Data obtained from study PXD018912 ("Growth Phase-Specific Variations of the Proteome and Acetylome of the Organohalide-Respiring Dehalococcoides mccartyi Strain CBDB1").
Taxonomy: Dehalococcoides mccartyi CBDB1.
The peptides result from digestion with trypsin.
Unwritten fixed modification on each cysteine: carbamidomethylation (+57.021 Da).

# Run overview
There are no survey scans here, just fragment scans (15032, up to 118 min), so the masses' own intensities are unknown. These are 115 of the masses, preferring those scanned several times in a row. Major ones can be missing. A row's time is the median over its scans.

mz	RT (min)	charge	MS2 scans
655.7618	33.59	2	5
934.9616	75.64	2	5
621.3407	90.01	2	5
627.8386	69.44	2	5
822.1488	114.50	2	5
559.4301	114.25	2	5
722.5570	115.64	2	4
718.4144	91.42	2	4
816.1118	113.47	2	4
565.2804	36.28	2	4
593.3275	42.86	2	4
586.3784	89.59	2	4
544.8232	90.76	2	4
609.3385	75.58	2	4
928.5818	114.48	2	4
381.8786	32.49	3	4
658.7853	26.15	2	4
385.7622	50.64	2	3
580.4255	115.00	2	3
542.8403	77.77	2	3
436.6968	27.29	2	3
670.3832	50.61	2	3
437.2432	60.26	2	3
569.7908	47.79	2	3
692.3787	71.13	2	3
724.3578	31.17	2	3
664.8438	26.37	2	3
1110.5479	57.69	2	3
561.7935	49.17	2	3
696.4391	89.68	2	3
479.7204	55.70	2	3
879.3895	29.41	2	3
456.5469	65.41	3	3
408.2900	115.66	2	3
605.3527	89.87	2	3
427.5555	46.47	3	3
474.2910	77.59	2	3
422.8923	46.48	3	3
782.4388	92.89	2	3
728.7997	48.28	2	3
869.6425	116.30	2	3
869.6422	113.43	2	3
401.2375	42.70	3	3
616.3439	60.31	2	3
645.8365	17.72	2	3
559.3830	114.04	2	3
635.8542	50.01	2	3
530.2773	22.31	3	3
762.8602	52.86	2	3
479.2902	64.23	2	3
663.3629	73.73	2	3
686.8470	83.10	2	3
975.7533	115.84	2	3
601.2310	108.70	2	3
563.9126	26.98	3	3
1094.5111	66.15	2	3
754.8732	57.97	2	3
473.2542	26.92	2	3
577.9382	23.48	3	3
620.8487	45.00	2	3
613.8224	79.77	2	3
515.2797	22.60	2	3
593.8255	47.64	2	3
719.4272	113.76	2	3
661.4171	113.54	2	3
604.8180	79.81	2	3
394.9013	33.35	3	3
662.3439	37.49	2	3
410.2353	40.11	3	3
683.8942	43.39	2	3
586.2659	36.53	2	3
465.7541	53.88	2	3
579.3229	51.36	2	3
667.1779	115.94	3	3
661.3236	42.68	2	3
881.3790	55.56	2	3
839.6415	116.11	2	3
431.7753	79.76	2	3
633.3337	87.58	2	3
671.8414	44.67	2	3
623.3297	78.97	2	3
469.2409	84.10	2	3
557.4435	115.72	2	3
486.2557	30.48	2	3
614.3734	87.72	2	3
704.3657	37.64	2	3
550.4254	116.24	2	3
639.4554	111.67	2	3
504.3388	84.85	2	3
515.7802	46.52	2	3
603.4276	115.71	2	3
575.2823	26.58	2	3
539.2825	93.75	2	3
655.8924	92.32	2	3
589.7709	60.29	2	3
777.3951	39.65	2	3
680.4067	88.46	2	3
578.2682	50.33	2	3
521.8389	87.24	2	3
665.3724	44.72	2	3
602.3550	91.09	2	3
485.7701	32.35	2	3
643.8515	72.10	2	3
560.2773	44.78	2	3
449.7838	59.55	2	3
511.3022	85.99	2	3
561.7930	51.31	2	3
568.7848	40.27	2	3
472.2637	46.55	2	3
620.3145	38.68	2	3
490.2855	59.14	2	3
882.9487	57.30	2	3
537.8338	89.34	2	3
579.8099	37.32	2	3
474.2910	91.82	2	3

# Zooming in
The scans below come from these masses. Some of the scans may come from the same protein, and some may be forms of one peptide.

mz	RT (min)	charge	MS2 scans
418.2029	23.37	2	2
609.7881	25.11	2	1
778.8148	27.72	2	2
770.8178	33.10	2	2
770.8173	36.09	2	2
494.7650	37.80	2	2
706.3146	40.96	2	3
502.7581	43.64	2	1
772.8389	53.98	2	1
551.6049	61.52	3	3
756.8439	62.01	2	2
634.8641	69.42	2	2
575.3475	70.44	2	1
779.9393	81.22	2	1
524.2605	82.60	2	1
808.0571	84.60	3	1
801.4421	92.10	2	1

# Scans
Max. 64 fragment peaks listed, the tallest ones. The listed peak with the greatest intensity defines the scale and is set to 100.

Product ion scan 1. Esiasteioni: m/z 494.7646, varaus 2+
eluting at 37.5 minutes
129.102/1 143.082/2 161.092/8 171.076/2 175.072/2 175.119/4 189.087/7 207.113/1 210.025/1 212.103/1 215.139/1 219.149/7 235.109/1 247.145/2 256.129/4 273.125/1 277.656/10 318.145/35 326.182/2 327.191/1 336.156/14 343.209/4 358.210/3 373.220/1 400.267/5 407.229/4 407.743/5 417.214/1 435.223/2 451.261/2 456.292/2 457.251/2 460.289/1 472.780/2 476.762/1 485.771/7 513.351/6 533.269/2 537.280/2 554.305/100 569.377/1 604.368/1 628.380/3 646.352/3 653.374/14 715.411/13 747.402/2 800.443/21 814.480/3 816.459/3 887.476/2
Proposed peptide: TSFVPNPAR - confident, 99%
Fragment matches:
mz,ion
161.092,a(2)
171.076,b(2)-H2O
175.119,y(1)
189.087,b(2)
207.113,internal SF-CO
212.103,internal PN
219.149,internal FV-CO
235.109,internal SF
247.145,internal FV
277.656,y(5)++
318.145,b(3)-H2O
326.182,y(3)-NH3
327.191,y(6)++
336.156,b(3)
343.209,y(3)
407.229,a(4)
417.214,b(4)-H2O
435.223,b(4)
457.251,y(4)
537.280,y(5)-NH3
554.305,y(5)
653.374,y(6)
800.443,y(7)
887.476,y(8)

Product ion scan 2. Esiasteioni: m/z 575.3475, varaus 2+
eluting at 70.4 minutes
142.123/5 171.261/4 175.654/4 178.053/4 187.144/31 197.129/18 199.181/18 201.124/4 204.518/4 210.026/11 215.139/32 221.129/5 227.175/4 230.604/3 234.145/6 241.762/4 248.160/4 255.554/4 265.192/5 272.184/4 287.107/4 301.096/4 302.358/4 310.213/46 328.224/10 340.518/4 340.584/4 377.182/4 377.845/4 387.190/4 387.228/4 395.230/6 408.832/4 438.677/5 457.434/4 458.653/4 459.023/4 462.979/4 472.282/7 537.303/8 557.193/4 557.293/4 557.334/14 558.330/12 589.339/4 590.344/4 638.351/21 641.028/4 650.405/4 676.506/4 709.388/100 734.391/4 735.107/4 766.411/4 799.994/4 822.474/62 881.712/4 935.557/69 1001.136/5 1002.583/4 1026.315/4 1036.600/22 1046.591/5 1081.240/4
Proposed peptide: ITLIATGFVSK - confident, 99%
Fragment matches:
mz,ion
187.144,a(2)
197.129,b(2)-H2O
199.181,internal LI-CO
215.139,b(2)
227.175,internal LI
234.145,y(2)
310.213,b(3)-H2O
328.224,b(3)
377.182,internal ATGF
537.303,y(5)
638.351,y(6)
709.388,y(7)
822.474,y(8)
935.557,y(9)
1036.600,y(10)

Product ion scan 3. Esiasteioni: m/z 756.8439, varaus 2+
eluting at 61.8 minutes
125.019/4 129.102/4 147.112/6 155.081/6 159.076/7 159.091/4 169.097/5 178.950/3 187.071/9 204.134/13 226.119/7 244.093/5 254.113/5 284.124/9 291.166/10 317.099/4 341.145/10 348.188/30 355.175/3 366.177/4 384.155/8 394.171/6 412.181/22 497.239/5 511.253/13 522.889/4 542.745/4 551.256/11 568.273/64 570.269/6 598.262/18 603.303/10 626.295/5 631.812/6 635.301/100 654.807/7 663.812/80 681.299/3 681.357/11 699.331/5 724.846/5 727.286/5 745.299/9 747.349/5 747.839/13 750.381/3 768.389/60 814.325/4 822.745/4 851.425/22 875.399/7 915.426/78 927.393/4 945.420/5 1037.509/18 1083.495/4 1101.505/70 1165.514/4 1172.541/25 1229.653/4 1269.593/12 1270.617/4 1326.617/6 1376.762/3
Proposed peptide: DAGPAWM[Oxidation]SIGYGSGK - confident, 99%
Fragment matches:
mz,ion
129.102,y(1)-H2O
147.112,y(1)
155.081,internal GP
159.076,a(2)
159.091,Imm-W
169.097,internal PA
187.071,b(2)
204.134,y(2)
226.119,internal AGP
244.093,b(3)
291.166,y(3)
341.145,b(4)
348.188,y(4)
355.175,internal PAW
394.171,b(5)-H2O
412.181,b(5)
511.253,y(5)
542.745,y(10)-NH3++
551.256,y(10)++
568.273,y(6)
570.269,a(6)
598.262,b(6)
603.303,y(12)-CH4SO++
626.295,y(12)-H2O++
631.812,y(13)-CH4SO++
635.301,y(12)++
654.807,y(13)-H2O++
663.812,y(13)++
681.299,b(7)-CH4SO
681.357,y(7)
699.331,y(14)++
724.846,precursor-CH4SO++
727.286,b(7)-H2O
745.299,b(7)
747.839,precursor-H2O++
750.381,y(8)-H2O
768.389,y(8)
814.325,b(8)-H2O
851.425,y(9)-CH4SO
915.426,y(9)
945.420,b(9)
1037.509,y(10)-CH4SO
1083.495,y(10)-H2O
1101.505,y(10)
1172.541,y(11)
1269.593,y(12)
1326.617,y(13)

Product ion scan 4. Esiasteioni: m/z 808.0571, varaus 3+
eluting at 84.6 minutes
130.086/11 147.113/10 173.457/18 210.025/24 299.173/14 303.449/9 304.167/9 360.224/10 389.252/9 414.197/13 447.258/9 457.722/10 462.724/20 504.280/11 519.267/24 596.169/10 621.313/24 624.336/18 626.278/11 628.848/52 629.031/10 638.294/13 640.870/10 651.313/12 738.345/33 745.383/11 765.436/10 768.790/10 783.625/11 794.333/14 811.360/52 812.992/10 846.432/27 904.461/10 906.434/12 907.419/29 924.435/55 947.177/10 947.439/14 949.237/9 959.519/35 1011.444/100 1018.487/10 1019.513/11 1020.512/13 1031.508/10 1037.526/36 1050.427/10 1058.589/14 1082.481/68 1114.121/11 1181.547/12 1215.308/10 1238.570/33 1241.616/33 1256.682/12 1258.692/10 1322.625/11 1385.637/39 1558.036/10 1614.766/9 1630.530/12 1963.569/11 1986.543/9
Proposed peptide: QAVDPDANIIFGVASDASM[Oxidation]GSNVK - confident, 99%
Fragment matches:
mz,ion
130.086,y(1)-NH3
147.113,y(1)
299.173,b(3)
304.167,internal FGV
360.224,y(3)
414.197,b(4)
447.258,y(4)
504.280,y(5)
624.336,internal PDANII
626.278,b(6)
651.313,y(6)
738.345,y(7)
745.383,y(8)-CH4SO
794.333,b(8)-NH3
811.360,b(8)
906.434,b(9)-H2O
907.419,b(9)-NH3
924.435,b(9)
947.439,y(10)-CH4SO
1011.444,y(10)
1019.513,b(10)-H2O
1020.512,b(10)-H2O iso1
1037.526,b(10)
1082.481,y(11)
1181.547,y(12)
1238.570,y(13)
1241.616,b(12)
1385.637,y(14)

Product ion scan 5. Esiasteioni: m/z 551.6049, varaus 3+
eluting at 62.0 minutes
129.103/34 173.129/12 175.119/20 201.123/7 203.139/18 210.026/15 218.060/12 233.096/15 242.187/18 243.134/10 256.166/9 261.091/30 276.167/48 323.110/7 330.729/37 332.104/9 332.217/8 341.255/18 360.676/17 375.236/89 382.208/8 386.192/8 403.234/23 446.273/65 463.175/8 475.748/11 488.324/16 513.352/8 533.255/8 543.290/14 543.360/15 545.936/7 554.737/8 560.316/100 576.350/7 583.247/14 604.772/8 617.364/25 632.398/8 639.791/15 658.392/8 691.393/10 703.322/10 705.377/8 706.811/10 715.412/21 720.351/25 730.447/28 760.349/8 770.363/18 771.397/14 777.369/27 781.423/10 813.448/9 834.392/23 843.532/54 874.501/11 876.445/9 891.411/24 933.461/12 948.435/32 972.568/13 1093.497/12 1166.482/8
Proposed peptide: IKVFGCGGGGCNAVTR - confident, 99%
Fragment matches:
mz,ion
173.129,internal VT-CO
175.119,y(1)
201.123,internal VT
218.060,internal GC
242.187,b(2)
276.167,y(2)
332.104,internal GCN
341.255,b(3)
360.676,y(6)++
375.236,y(3)
446.273,y(4)
488.324,b(4)
543.290,y(5)-NH3
545.936,precursor-NH3+++
554.737,y(11)++
560.316,y(5)
583.247,y(12)++
639.791,b(13)++
703.322,y(6)-NH3
705.377,b(6)
720.351,y(6)
760.349,y(7)-NH3
770.363,y(15)++
777.369,y(7)
834.392,y(8)
876.445,b(9)
891.411,y(9)
933.461,b(10)
948.435,y(10)
1093.497,b(11)

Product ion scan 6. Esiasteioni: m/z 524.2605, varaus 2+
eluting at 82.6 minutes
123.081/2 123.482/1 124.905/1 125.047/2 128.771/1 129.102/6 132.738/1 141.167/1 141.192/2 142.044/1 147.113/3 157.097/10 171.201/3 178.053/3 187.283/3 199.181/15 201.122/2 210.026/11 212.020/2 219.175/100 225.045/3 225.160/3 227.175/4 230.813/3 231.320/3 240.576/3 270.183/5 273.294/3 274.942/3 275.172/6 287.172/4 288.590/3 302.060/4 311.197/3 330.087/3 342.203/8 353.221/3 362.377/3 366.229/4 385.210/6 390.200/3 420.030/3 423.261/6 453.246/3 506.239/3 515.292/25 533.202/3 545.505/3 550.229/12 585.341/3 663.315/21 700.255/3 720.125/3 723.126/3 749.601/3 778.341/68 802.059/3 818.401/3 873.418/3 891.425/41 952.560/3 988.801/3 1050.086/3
Proposed peptide: [Carbamyl]-LLDLCDQK - probable, 85%
Fragment matches:
mz,ion
129.102,a(1)
147.113,y(1)
157.097,b(1)
270.183,b(2)
275.172,y(2)
342.203,internal LDL
385.210,b(3)
390.200,y(3)
533.202,y(4)-NH3
550.229,y(4)
663.315,y(5)
778.341,y(6)
873.418,y(7)-H2O
891.425,y(7)

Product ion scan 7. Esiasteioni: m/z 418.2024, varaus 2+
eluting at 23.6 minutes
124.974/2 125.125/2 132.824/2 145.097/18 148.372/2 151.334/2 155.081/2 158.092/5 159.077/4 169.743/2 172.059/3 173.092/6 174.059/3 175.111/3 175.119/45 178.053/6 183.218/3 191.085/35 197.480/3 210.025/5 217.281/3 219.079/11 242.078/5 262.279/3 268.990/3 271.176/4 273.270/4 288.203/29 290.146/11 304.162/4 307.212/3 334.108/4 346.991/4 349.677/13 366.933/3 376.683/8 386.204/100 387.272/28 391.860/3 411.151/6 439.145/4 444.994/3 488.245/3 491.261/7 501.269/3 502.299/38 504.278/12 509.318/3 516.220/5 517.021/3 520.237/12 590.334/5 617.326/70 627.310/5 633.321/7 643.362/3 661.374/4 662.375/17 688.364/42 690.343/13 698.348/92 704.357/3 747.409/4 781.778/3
Proposed peptide: M[Oxidation]ADDVLR - confident, 99%
Fragment matches:
mz,ion
155.081,b(2)-CH4SO
158.092,y(1)-NH3
175.119,y(1)
191.085,a(2)
219.079,b(2)
271.176,y(2)-NH3
288.203,y(2)
334.108,b(3)
386.204,precursor-CH4SO++
387.272,y(3)
502.299,y(4)
617.326,y(5)
688.364,y(6)

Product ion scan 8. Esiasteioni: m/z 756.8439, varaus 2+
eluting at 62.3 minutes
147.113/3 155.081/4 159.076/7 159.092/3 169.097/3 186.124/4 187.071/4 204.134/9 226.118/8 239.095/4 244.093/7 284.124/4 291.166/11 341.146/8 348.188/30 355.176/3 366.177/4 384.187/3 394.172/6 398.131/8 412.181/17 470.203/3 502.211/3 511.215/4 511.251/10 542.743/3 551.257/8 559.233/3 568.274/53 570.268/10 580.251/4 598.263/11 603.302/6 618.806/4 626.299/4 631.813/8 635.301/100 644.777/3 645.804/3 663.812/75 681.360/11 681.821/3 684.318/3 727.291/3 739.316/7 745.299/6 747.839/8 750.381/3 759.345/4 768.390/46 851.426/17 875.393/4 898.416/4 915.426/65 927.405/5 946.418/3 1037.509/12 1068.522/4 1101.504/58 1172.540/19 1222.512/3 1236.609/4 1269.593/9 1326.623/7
The same precursor as scan 3. Recurring here: scan 3's y(9), y(10), y(10)++, y(11), y(12), y(12)++, y(13) and y(13)++.
Proposed peptide: DAGPAWM[Oxidation]SIGYGSGK - confident, 99%
Fragment matches:
mz,ion
147.113,y(1)
155.081,internal GP
159.076,a(2)
159.092,Imm-W
169.097,internal PA
186.124,y(2)-H2O
187.071,b(2)
204.134,y(2)
226.118,internal AGP
244.093,b(3)
291.166,y(3)
341.146,b(4)
348.188,y(4)
355.176,internal PAW
384.187,a(5)
394.172,b(5)-H2O
412.181,b(5)
502.211,internal PAWM[Oxidation]
511.251,y(5)
542.743,y(10)-NH3++
551.257,y(10)++
568.274,y(6)
570.268,a(6)
580.251,b(6)-H2O
598.263,b(6)
603.302,y(12)-CH4SO++
626.299,y(12)-H2O++
631.813,y(13)-CH4SO++
635.301,y(12)++
663.812,y(13)++
681.360,y(7)
727.291,b(7)-H2O
745.299,b(7)
747.839,precursor-H2O++
750.381,y(8)-H2O
768.390,y(8)
851.426,y(9)-CH4SO
915.426,y(9)
927.405,b(9)-H2O
1037.509,y(10)-CH4SO
1101.504,y(10)
1172.540,y(11)
1222.512,b(12)
1269.593,y(12)
1326.623,y(13)

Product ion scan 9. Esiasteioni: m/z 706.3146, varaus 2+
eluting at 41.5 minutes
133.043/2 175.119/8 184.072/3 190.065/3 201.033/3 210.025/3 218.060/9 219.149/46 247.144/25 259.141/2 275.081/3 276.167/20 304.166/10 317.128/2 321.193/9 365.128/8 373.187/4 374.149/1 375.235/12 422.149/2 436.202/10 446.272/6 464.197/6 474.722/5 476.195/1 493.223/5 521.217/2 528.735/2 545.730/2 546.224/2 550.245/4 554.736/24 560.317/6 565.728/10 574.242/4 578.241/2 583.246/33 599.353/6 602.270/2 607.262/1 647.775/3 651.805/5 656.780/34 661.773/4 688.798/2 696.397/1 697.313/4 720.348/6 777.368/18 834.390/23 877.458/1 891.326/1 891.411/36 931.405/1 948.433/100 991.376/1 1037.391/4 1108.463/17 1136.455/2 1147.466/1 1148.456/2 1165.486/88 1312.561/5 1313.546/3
Compared with scan 5, the neutral mass is about 241.18 Da lighter. Recurring here: scan 5's y(5), y(6), y(7), y(8), y(9), y(10), y(11)++ and y(12)++. Moved by the same mass: that scan's b(4) to 247.144 (b(2) here), b(6) to 464.197 (b(4) here).
Proposed peptide: VFGCGGGGCNAVTR - confident, 99%
Fragment matches:
mz,ion
133.043,Imm-C(cam)
175.119,y(1)
190.065,internal GC-CO
218.060,internal GC
219.149,a(2)
247.144,b(2)
259.141,y(2)-NH3
275.081,internal CN
276.167,y(2)
304.166,b(3)
365.128,internal FGC
375.235,y(3)
422.149,internal FGCG
436.202,a(4)
446.272,y(4)
464.197,b(4)
474.722,y(10)++
493.223,a(5)
521.217,b(5)
545.730,y(11)-H2O++
546.224,y(11)-NH3++
550.245,a(6)
554.736,y(11)++
560.317,y(5)
574.242,y(12)-H2O++
578.241,b(6)
583.246,y(12)++
647.775,y(13)-H2O++
656.780,y(13)++
697.313,precursor-H2O++
720.348,y(6)
777.368,y(7)
834.390,y(8)
891.411,y(9)
931.405,y(10)-NH3
948.433,y(10)
1037.391,b(11)
1108.463,y(11)
1136.455,b(12)
1147.466,y(12)-H2O
1148.456,y(12)-NH3
1165.486,y(12)
1312.561,y(13)

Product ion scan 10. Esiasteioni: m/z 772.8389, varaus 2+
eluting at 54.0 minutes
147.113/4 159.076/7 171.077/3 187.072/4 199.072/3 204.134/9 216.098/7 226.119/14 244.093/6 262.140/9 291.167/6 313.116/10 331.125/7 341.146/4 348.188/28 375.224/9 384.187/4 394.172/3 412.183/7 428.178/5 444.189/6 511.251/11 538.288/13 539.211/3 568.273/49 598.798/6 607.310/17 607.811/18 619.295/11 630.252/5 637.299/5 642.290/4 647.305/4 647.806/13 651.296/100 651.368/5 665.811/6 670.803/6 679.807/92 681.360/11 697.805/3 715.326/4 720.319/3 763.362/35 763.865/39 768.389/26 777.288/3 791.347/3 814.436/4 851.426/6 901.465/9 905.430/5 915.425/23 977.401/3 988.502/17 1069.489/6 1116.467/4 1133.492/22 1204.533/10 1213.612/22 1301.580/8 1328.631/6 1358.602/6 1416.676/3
Relative to scan 3, the neutral mass is about 31.99 Da heavier. Recurring here: scan 3's y(2), y(3), y(4), y(5), y(6), y(7), y(8) and y(9). Shifted by that mass: that scan's b(6) to 630.252, b(7) to 777.288, b(9) to 977.401, y(10) to 1133.492, y(11) to 1204.533.
Proposed peptide: DAGPAW[Dioxidation]M[Oxidation]SIGYGSGK - probable, 90%
Fragment matches:
mz,ion
147.113,y(1)
159.076,a(2)
187.072,b(2)
204.134,y(2)
216.098,a(3)
226.119,internal AGP
244.093,b(3)
291.167,y(3)
341.146,b(4)
348.188,y(4)
384.187,a(5)
394.172,b(5)-H2O
412.183,b(5)
444.189,internal GPAW[Dioxidation]
511.251,y(5)
568.273,y(6)
619.295,y(12)-CH4SO++
630.252,b(6)
642.290,y(12)-H2O++
647.806,y(13)-CH4SO++
651.296,y(12)++
670.803,y(13)-H2O++
679.807,y(13)++
681.360,y(7)
715.326,y(14)++
768.389,y(8)
777.288,b(7)
851.426,y(9)-CH4SO
915.425,y(9)
977.401,b(9)
1069.489,y(10)-CH4SO
1116.467,y(10)-NH3
1133.492,y(10)
1204.533,y(11)
1301.580,y(12)
1358.602,y(13)

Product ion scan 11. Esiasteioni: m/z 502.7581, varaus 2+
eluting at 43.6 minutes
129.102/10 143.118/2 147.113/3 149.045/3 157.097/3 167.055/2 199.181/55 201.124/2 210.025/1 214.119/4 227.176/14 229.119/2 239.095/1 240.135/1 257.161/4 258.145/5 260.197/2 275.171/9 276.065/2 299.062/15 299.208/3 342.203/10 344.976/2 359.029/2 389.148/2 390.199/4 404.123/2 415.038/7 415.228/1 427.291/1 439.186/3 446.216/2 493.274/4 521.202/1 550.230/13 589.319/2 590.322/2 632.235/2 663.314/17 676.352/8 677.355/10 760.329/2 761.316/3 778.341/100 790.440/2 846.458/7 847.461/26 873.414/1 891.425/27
Compared with scan 6, this peptide measures about 43.00 Da lighter. Shared peaks include that scan's y(1), y(2), y(3), y(4), y(5), y(6) and y(7). Moved by the same mass: scan 6's b(2) to 227.176, b(3) to 342.203.
Proposed peptide: LLDLCDQK - confident, 99%
Fragment matches:
mz,ion
129.102,y(1)-H2O
147.113,y(1)
199.181,a(2)
201.124,internal LD-CO
227.176,b(2)
229.119,internal LD
257.161,y(2)-H2O
258.145,y(2)-NH3
275.171,y(2)
276.065,internal CD
342.203,b(3)
389.148,internal DLC
390.199,y(3)
404.123,internal CDQ
446.216,y(7)++
550.230,y(4)
663.314,y(5)
760.329,y(6)-H2O
761.316,y(6)-NH3
778.341,y(6)
873.414,y(7)-H2O
891.425,y(7)
Probable second peptide in the scan: GVGLSAEELK (2+), giving b(2) 157.097, b(3) 214.119, y(2) 260.197, y(5) 589.319, y(6) 676.352, y(8) 846.458

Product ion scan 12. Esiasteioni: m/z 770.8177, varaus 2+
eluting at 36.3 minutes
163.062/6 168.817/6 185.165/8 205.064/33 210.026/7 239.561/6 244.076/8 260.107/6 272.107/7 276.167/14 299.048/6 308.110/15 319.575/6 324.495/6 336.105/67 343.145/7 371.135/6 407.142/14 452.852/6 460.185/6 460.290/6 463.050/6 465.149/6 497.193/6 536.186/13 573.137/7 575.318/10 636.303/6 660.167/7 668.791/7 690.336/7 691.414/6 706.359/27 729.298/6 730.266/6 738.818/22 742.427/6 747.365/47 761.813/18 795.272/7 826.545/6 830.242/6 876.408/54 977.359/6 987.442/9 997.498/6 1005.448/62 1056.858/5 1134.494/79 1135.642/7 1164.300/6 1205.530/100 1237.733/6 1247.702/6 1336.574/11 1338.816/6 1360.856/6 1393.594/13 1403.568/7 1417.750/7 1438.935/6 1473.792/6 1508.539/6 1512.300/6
Proposed peptide: M[Oxidation]GMAEEEGDDAITR - confident, 99%
Fragment matches:
mz,ion
205.064,b(2)
260.107,internal GMA
272.107,b(3)-CH4SO
276.167,y(2)
308.110,a(3)
336.105,b(3)
343.145,b(4)-CH4SO
407.142,b(4)
460.290,y(4)
536.186,b(5)
575.318,y(5)
668.791,y(12)++
690.336,y(6)
738.818,precursor-CH4SO++
747.365,y(7)
761.813,precursor-H2O++
876.408,y(8)
987.442,y(9)-H2O
1005.448,y(9)
1134.494,y(10)
1205.530,y(11)
1336.574,y(12)
1393.594,y(13)

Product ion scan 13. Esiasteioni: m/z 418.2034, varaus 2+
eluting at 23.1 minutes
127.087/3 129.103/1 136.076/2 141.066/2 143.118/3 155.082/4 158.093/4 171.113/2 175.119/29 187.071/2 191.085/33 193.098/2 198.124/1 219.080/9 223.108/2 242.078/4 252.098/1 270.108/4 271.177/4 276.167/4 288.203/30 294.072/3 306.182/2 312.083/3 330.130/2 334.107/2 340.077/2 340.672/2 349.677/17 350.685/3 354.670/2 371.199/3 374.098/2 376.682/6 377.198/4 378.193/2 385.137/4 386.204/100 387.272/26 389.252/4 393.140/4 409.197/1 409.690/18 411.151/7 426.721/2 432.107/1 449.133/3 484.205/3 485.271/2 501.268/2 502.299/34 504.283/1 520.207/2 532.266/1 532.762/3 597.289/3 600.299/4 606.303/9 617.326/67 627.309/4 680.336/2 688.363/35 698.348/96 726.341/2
The same precursor as scan 7. Shared peaks include scan 7's b(2), b(3), y(1), y(2), y(3), y(4), y(5) and y(6).
Proposed peptide: M[Oxidation]ADDVLR - confident, 99%
Fragment matches:
mz,ion
155.082,b(2)-CH4SO
158.093,y(1)-NH3
175.119,y(1)
187.071,internal AD
191.085,a(2)
219.080,b(2)
270.108,b(3)-CH4SO
271.177,y(2)-NH3
288.203,y(2)
330.130,internal DDV
334.107,b(3)
385.137,b(4)-CH4SO
386.204,precursor-CH4SO++
387.272,y(3)
409.197,precursor-H2O++
409.690,precursor-NH3++
449.133,b(4)
484.205,b(5)-CH4SO
485.271,y(4)-NH3
502.299,y(4)
597.289,b(6)-CH4SO
600.299,y(5)-NH3
617.326,y(5)
688.363,y(6)

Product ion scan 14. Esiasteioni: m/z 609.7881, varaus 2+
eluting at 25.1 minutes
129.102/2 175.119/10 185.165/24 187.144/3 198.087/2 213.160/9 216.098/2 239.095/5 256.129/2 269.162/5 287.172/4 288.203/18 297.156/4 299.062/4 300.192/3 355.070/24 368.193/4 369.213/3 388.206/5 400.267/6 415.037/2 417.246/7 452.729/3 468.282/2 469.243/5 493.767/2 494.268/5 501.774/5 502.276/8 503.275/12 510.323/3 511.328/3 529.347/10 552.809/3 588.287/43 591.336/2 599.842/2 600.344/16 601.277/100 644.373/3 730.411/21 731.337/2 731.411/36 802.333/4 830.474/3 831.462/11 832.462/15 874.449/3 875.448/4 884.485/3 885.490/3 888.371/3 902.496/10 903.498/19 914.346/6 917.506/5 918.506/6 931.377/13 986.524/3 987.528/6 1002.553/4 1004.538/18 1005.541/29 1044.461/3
Proposed peptide: [Carbamyl]-AAEESRDEIR - possible, 40%
Fragment matches:
mz,ion
175.119,y(1)
288.203,y(2)
388.206,y(6)++
417.246,y(3)
452.729,y(7)++
601.277,precursor-NH3++
802.333,b(7)
914.346,b(8)-NH3
931.377,b(8)
1044.461,b(9)

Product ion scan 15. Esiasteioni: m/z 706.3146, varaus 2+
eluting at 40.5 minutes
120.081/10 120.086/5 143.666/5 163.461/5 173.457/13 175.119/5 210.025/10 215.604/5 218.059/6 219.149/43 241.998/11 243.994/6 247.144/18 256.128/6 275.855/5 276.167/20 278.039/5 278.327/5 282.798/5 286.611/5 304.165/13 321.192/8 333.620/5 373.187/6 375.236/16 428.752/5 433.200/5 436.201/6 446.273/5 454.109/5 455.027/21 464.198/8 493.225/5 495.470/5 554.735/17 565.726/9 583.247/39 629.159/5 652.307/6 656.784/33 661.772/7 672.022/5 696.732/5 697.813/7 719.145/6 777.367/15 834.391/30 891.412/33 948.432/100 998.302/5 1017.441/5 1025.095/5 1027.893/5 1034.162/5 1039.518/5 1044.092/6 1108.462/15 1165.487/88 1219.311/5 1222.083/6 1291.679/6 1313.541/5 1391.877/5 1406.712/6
Same precursor as scan 9. Recurring here: scan 9's y(8), y(9), y(10), y(11), y(11)++, y(12), y(12)++ and y(13)++.
Proposed peptide: VFGCGGGGCNAVTR - confident, 99%
Fragment matches:
mz,ion
120.081,Imm-F
175.119,y(1)
218.059,internal GC
219.149,a(2)
247.144,b(2)
276.167,y(2)
304.165,b(3)
375.236,y(3)
436.201,a(4)
446.273,y(4)
464.198,b(4)
554.735,y(11)++
583.247,y(12)++
656.784,y(13)++
777.367,y(7)
834.391,y(8)
891.412,y(9)
948.432,y(10)
1108.462,y(11)
1165.487,y(12)

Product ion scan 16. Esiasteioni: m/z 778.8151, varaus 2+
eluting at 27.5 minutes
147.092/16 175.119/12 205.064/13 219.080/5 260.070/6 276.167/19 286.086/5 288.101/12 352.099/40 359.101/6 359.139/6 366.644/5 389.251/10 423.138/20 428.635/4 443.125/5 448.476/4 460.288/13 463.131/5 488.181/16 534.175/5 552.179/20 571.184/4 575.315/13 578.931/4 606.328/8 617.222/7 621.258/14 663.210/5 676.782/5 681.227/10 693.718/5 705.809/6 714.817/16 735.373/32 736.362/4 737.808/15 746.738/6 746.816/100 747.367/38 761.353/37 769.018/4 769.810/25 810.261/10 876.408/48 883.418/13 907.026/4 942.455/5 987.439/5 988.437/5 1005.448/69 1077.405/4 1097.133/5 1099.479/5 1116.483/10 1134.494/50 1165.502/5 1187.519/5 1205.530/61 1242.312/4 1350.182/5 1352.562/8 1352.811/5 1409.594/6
Against scan 12, this peptide measures about 15.99 Da heavier. Recurring here: that scan's y(2), y(4), y(5), y(7), y(8), y(9), y(10) and y(11). Shifted by that mass, divided by the ion's charge: scan 12's b(3) to 352.099, b(4) to 423.138, b(5) to 552.179, y(12) to 1352.562, y(12)++ to 676.782.
Proposed peptide: M[Oxidation]GM[Oxidation]AEEEGDDAITR - confident, 99%
Fragment matches:
mz,ion
175.119,y(1)
205.064,b(2)
219.080,internal M[Oxidation]A
276.167,y(2)
288.101,b(3)-CH4SO
352.099,b(3)
359.139,b(4)-CH4SO
389.251,y(3)
423.138,b(4)
460.288,y(4)
488.181,b(5)-CH4SO
534.175,b(5)-H2O
552.179,b(5)
575.315,y(5)
617.222,b(6)-CH4SO
663.210,b(6)-H2O
676.782,y(12)++
681.227,b(6)
746.816,precursor-CH4SO++
747.367,y(7)
769.810,precursor-H2O++
810.261,b(7)
876.408,y(8)
987.439,y(9)-H2O
988.437,y(9)-H2O iso1
1005.448,y(9)
1116.483,y(10)-H2O
1134.494,y(10)
1187.519,y(11)-H2O
1205.530,y(11)
1352.562,y(12)
1409.594,y(13)

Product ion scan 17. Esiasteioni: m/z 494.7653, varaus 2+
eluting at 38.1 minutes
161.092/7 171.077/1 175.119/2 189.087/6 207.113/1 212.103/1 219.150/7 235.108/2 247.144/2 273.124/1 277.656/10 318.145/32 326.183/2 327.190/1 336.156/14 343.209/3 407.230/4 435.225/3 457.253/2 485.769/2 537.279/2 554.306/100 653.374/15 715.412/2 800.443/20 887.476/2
Same precursor as scan 1. The peaks in common include that scan's y(3), y(4), y(5), y(5)++, y(6), y(6)++, y(7) and y(8).
Proposed peptide: TSFVPNPAR - confident, 99%
Fragment matches:
mz,ion
161.092,a(2)
171.077,b(2)-H2O
175.119,y(1)
189.087,b(2)
207.113,internal SF-CO
212.103,internal PN
219.150,internal FV-CO
235.108,internal SF
247.144,internal FV
277.656,y(5)++
318.145,b(3)-H2O
326.183,y(3)-NH3
327.190,y(6)++
336.156,b(3)
343.209,y(3)
407.230,a(4)
435.225,b(4)
457.253,y(4)
537.279,y(5)-NH3
554.306,y(5)
653.374,y(6)
800.443,y(7)
887.476,y(8)

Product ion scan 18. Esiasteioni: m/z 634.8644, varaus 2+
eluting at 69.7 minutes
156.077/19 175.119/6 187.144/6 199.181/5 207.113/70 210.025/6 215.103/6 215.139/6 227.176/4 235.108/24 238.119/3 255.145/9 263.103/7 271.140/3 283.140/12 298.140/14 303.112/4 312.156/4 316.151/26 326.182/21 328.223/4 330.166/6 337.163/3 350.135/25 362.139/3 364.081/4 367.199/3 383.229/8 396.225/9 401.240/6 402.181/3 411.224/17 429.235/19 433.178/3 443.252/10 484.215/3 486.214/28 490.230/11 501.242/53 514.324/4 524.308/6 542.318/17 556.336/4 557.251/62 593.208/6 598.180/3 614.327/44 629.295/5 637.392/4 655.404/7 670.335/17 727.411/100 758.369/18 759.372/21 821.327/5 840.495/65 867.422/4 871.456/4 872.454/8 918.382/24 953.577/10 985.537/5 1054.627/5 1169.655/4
Proposed peptide: VDTLIIIPNDR - confident, 99%
Fragment matches:
mz,ion
175.119,y(1)
187.144,internal TL-CO
199.181,internal LI-CO
215.103,b(2)
215.139,internal TL
227.176,internal LI
298.140,b(3)-H2O
312.156,internal DTL-H2O
316.151,b(3)
328.223,internal TLI
330.166,internal DTL
401.240,a(4)
411.224,b(4)-H2O
429.235,b(4)
443.252,internal DTLI
484.215,y(4)-NH3
501.242,y(4)
514.324,a(5)
524.308,b(5)-H2O
542.318,b(5)
614.327,y(5)
637.392,b(6)-H2O
655.404,b(6)
727.411,y(6)
840.495,y(7)
953.577,y(8)
1054.627,y(9)
1169.655,y(10)

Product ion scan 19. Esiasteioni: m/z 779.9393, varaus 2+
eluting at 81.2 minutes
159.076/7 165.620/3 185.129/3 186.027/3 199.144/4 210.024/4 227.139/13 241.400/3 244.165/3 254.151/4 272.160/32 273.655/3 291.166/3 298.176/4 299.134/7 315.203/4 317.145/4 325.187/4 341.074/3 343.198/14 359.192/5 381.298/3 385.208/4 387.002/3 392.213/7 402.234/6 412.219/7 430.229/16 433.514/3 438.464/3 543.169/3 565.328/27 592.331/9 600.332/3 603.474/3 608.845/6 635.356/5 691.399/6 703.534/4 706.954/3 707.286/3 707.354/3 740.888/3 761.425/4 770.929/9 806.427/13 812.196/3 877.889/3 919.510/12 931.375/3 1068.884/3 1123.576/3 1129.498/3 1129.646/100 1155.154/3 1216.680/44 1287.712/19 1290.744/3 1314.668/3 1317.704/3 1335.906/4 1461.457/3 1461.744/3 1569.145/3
Proposed peptide: SALASPLLDVSITGSK - confident, 99%
Fragment matches:
mz,ion
159.076,b(2)
185.129,internal AL
244.165,a(3)
254.151,b(3)-H2O
272.160,b(3)
291.166,y(3)
298.176,internal SPL
315.203,a(4)
325.187,b(4)-H2O
343.198,b(4)
359.192,internal SITG
392.213,y(4)
402.234,a(5)
412.219,b(5)-H2O
430.229,b(5)
565.328,y(11)++
592.331,y(6)
600.332,y(12)-NH3++
608.845,y(12)++
635.356,y(13)-H2O++
691.399,y(7)
770.929,precursor-H2O++
806.427,y(8)
919.510,y(9)
1129.646,y(11)
1216.680,y(12)
1287.712,y(13)

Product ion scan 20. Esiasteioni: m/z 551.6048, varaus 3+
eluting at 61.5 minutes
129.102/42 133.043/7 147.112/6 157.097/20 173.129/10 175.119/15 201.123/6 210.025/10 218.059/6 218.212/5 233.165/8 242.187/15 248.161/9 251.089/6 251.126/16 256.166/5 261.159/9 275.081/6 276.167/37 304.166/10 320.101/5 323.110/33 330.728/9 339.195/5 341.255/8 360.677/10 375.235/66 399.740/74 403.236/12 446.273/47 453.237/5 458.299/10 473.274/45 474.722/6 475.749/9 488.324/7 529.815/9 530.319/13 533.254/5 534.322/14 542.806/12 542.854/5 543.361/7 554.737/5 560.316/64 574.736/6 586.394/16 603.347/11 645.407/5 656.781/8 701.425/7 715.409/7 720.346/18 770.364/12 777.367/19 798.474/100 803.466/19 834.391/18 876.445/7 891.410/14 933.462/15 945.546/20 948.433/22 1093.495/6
Same precursor as scan 5. The peaks in common include that scan's y(6), y(6)++, y(7), y(8), y(9), y(10), y(11)++ and y(15)++.
Proposed peptide: IKVFGCGGGGCNAVTR - confident, 99%
Fragment matches:
mz,ion
133.043,Imm-C(cam)
175.119,y(1)
242.187,b(2)
275.081,internal GCG
276.167,y(2)
304.166,internal VFG
341.255,b(3)
360.677,y(6)++
375.235,y(3)
446.273,y(4)
474.722,y(10)++
488.324,b(4)
554.737,y(11)++
560.316,y(5)
574.736,y(12)-NH3++
656.781,y(13)++
720.346,y(6)
770.364,y(15)++
777.367,y(7)
834.391,y(8)
876.445,b(9)
891.410,y(9)
933.462,b(10)
948.433,y(10)
1093.495,b(11)

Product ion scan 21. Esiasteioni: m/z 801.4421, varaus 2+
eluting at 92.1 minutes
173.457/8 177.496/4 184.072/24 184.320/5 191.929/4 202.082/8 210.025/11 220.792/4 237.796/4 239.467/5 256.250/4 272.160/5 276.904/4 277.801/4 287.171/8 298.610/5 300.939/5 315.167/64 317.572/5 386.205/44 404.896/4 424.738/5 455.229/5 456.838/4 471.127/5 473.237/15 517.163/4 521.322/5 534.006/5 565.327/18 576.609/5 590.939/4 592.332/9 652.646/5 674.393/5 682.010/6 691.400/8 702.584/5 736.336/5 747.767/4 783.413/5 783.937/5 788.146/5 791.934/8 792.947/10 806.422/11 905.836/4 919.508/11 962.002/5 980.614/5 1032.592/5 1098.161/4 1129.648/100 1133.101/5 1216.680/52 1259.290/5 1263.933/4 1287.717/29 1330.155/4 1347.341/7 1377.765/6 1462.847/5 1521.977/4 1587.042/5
Against scan 19, this peptide measures about 43.01 Da heavier. Shared peaks include that scan's y(6), y(7), y(8), y(9), y(11), y(11)++, y(12) and y(13). Shifted by that mass: scan 19's b(2) to 202.082, b(3) to 315.167, b(4) to 386.205, b(5) to 473.237.
Proposed peptide: [Carbamyl]-SALASPLLDVSITGSK - probable, 90%
Fragment matches:
mz,ion
184.072,b(2)-H2O
202.082,b(2)
272.160,internal LAS
287.171,a(3)
315.167,b(3)
386.205,b(4)
455.229,b(5)-H2O
473.237,b(5)
565.327,y(11)++
592.332,y(6)
691.400,y(7)
806.422,y(8)
919.508,y(9)
1032.592,y(10)
1129.648,y(11)
1216.680,y(12)
1287.717,y(13)

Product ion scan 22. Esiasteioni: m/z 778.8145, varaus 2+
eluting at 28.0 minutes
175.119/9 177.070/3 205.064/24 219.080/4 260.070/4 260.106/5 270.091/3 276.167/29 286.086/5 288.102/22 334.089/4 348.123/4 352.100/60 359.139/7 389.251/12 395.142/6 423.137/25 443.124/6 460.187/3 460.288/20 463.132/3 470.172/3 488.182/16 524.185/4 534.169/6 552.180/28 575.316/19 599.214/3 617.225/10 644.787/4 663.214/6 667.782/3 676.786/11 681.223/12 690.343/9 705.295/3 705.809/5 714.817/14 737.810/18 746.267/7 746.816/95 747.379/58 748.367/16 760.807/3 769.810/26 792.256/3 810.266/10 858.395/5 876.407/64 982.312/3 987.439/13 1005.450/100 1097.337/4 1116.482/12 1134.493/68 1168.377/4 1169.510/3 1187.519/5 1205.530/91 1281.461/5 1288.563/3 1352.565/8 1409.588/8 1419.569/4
The same precursor as scan 16. Shared peaks include scan 16's y(5), y(8), y(9), y(10), y(11), y(12), y(12)++ and y(13).
Proposed peptide: M[Oxidation]GM[Oxidation]AEEEGDDAITR - confident, 99%
Fragment matches:
mz,ion
175.119,y(1)
177.070,a(2)
205.064,b(2)
219.080,internal M[Oxidation]A
276.167,y(2)
288.102,b(3)-CH4SO
334.089,b(3)-H2O
348.123,internal M[Oxidation]AE
352.100,b(3)
359.139,b(4)-CH4SO
389.251,y(3)
395.142,a(4)
423.137,b(4)
460.288,y(4)
488.182,b(5)-CH4SO
524.185,a(5)
534.169,b(5)-H2O
552.180,b(5)
575.316,y(5)
617.225,b(6)-CH4SO
644.787,y(12)-CH4SO++
663.214,b(6)-H2O
667.782,y(12)-H2O++
676.786,y(12)++
681.223,b(6)
690.343,y(6)
705.295,y(13)++
746.267,b(7)-CH4SO
746.816,precursor-CH4SO++
769.810,precursor-H2O++
792.256,b(7)-H2O
810.266,b(7)
858.395,y(8)-H2O
876.407,y(8)
982.312,b(9)
987.439,y(9)-H2O
1005.450,y(9)
1097.337,b(10)
1116.482,y(10)-H2O
1134.493,y(10)
1168.377,b(11)
1187.519,y(11)-H2O
1205.530,y(11)
1281.461,b(12)
1288.563,y(12)-CH4SO
1352.565,y(12)
1409.588,y(13)

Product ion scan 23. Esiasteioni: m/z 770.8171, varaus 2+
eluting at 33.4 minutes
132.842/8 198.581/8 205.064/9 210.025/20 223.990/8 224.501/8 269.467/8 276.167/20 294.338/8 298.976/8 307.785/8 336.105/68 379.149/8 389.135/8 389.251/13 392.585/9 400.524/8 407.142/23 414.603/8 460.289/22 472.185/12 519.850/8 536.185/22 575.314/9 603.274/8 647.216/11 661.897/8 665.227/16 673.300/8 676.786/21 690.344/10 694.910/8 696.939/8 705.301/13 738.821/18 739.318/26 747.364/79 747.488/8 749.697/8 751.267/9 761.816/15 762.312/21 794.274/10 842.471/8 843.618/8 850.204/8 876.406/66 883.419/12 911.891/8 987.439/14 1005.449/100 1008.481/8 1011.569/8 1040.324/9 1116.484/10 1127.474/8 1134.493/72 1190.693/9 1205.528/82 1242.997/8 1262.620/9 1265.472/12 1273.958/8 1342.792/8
Same precursor as scan 12, but 3 min earlier. The peaks in common include scan 12's y(4), y(5), y(6), y(7), y(8), y(9), y(10) and y(11).
Proposed peptide: M[Oxidation]GMAEEEGDDAITR - possible, 55%; MGM[Oxidation]AEEEGDDAITR - possible, 45%
Fragment matches, taking the likeliest candidate:
mz,ion
205.064,b(2)
276.167,y(2)
336.105,b(3)
379.149,a(4)
389.135,b(4)-H2O
389.251,y(3)
407.142,b(4)
460.289,y(4)
472.185,b(5)-CH4SO
536.185,b(5)
575.314,y(5)
603.274,y(11)++
647.216,b(6)-H2O
665.227,b(6)
690.344,y(6)
738.821,precursor-CH4SO++
739.318,precursor-CH4SO++ iso1
747.364,y(7)
761.816,precursor-H2O++
762.312,precursor-H2O++ iso1
794.274,b(7)
876.406,y(8)
987.439,y(9)-H2O
1005.449,y(9)
1116.484,y(10)-H2O
1134.493,y(10)
1205.528,y(11)
1265.472,b(12)

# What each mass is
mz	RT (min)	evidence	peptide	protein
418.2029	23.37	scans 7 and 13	M[Oxidation]ADDVLR	ftsZ
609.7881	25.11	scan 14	[Carbamyl]-AAEESRDEIR (only a guess)	ftsZ, if the peptide is right
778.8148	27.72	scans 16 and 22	M[Oxidation]GM[Oxidation]AEEEGDDAITR	ftsZ
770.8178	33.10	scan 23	M[Oxidation]GMAEEEGDDAITR (site uncertain)	ftsZ
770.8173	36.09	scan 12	M[Oxidation]GMAEEEGDDAITR	ftsZ
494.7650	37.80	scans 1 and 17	TSFVPNPAR	ftsZ
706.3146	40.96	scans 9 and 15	VFGCGGGGCNAVTR	ftsZ
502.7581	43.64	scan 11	LLDLCDQK	ftsZ
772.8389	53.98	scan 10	DAGPAW[Dioxidation]M[Oxidation]SIGYGSGK	ftsZ
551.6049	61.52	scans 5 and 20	IKVFGCGGGGCNAVTR	ftsZ
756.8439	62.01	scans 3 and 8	DAGPAWM[Oxidation]SIGYGSGK	ftsZ
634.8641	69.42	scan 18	VDTLIIIPNDR	ftsZ
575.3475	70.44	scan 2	ITLIATGFVSK	ftsZ
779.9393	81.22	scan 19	SALASPLLDVSITGSK	ftsZ
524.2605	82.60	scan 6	[Carbamyl]-LLDLCDQK	ftsZ
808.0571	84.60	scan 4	QAVDPDANIIFGVASDASM[Oxidation]GSNVK	ftsZ
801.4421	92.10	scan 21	[Carbamyl]-SALASPLLDVSITGSK	ftsZ

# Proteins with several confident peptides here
- Scans 1, 2, 3, 4, 5, 6, 7, 8, 9, 10, 11, 12, 13, 15, 16, 17, 18, 19, 20, 21, 22 and 23: 11 peptides of Cell division protein FtsZ (ftsZ, A0A916NXZ0). These scans cover residues 4-28, 157-175, 184-190, 219-233, 242-257 and 283-331 of its 376 residues. Scan 14 may belong here too.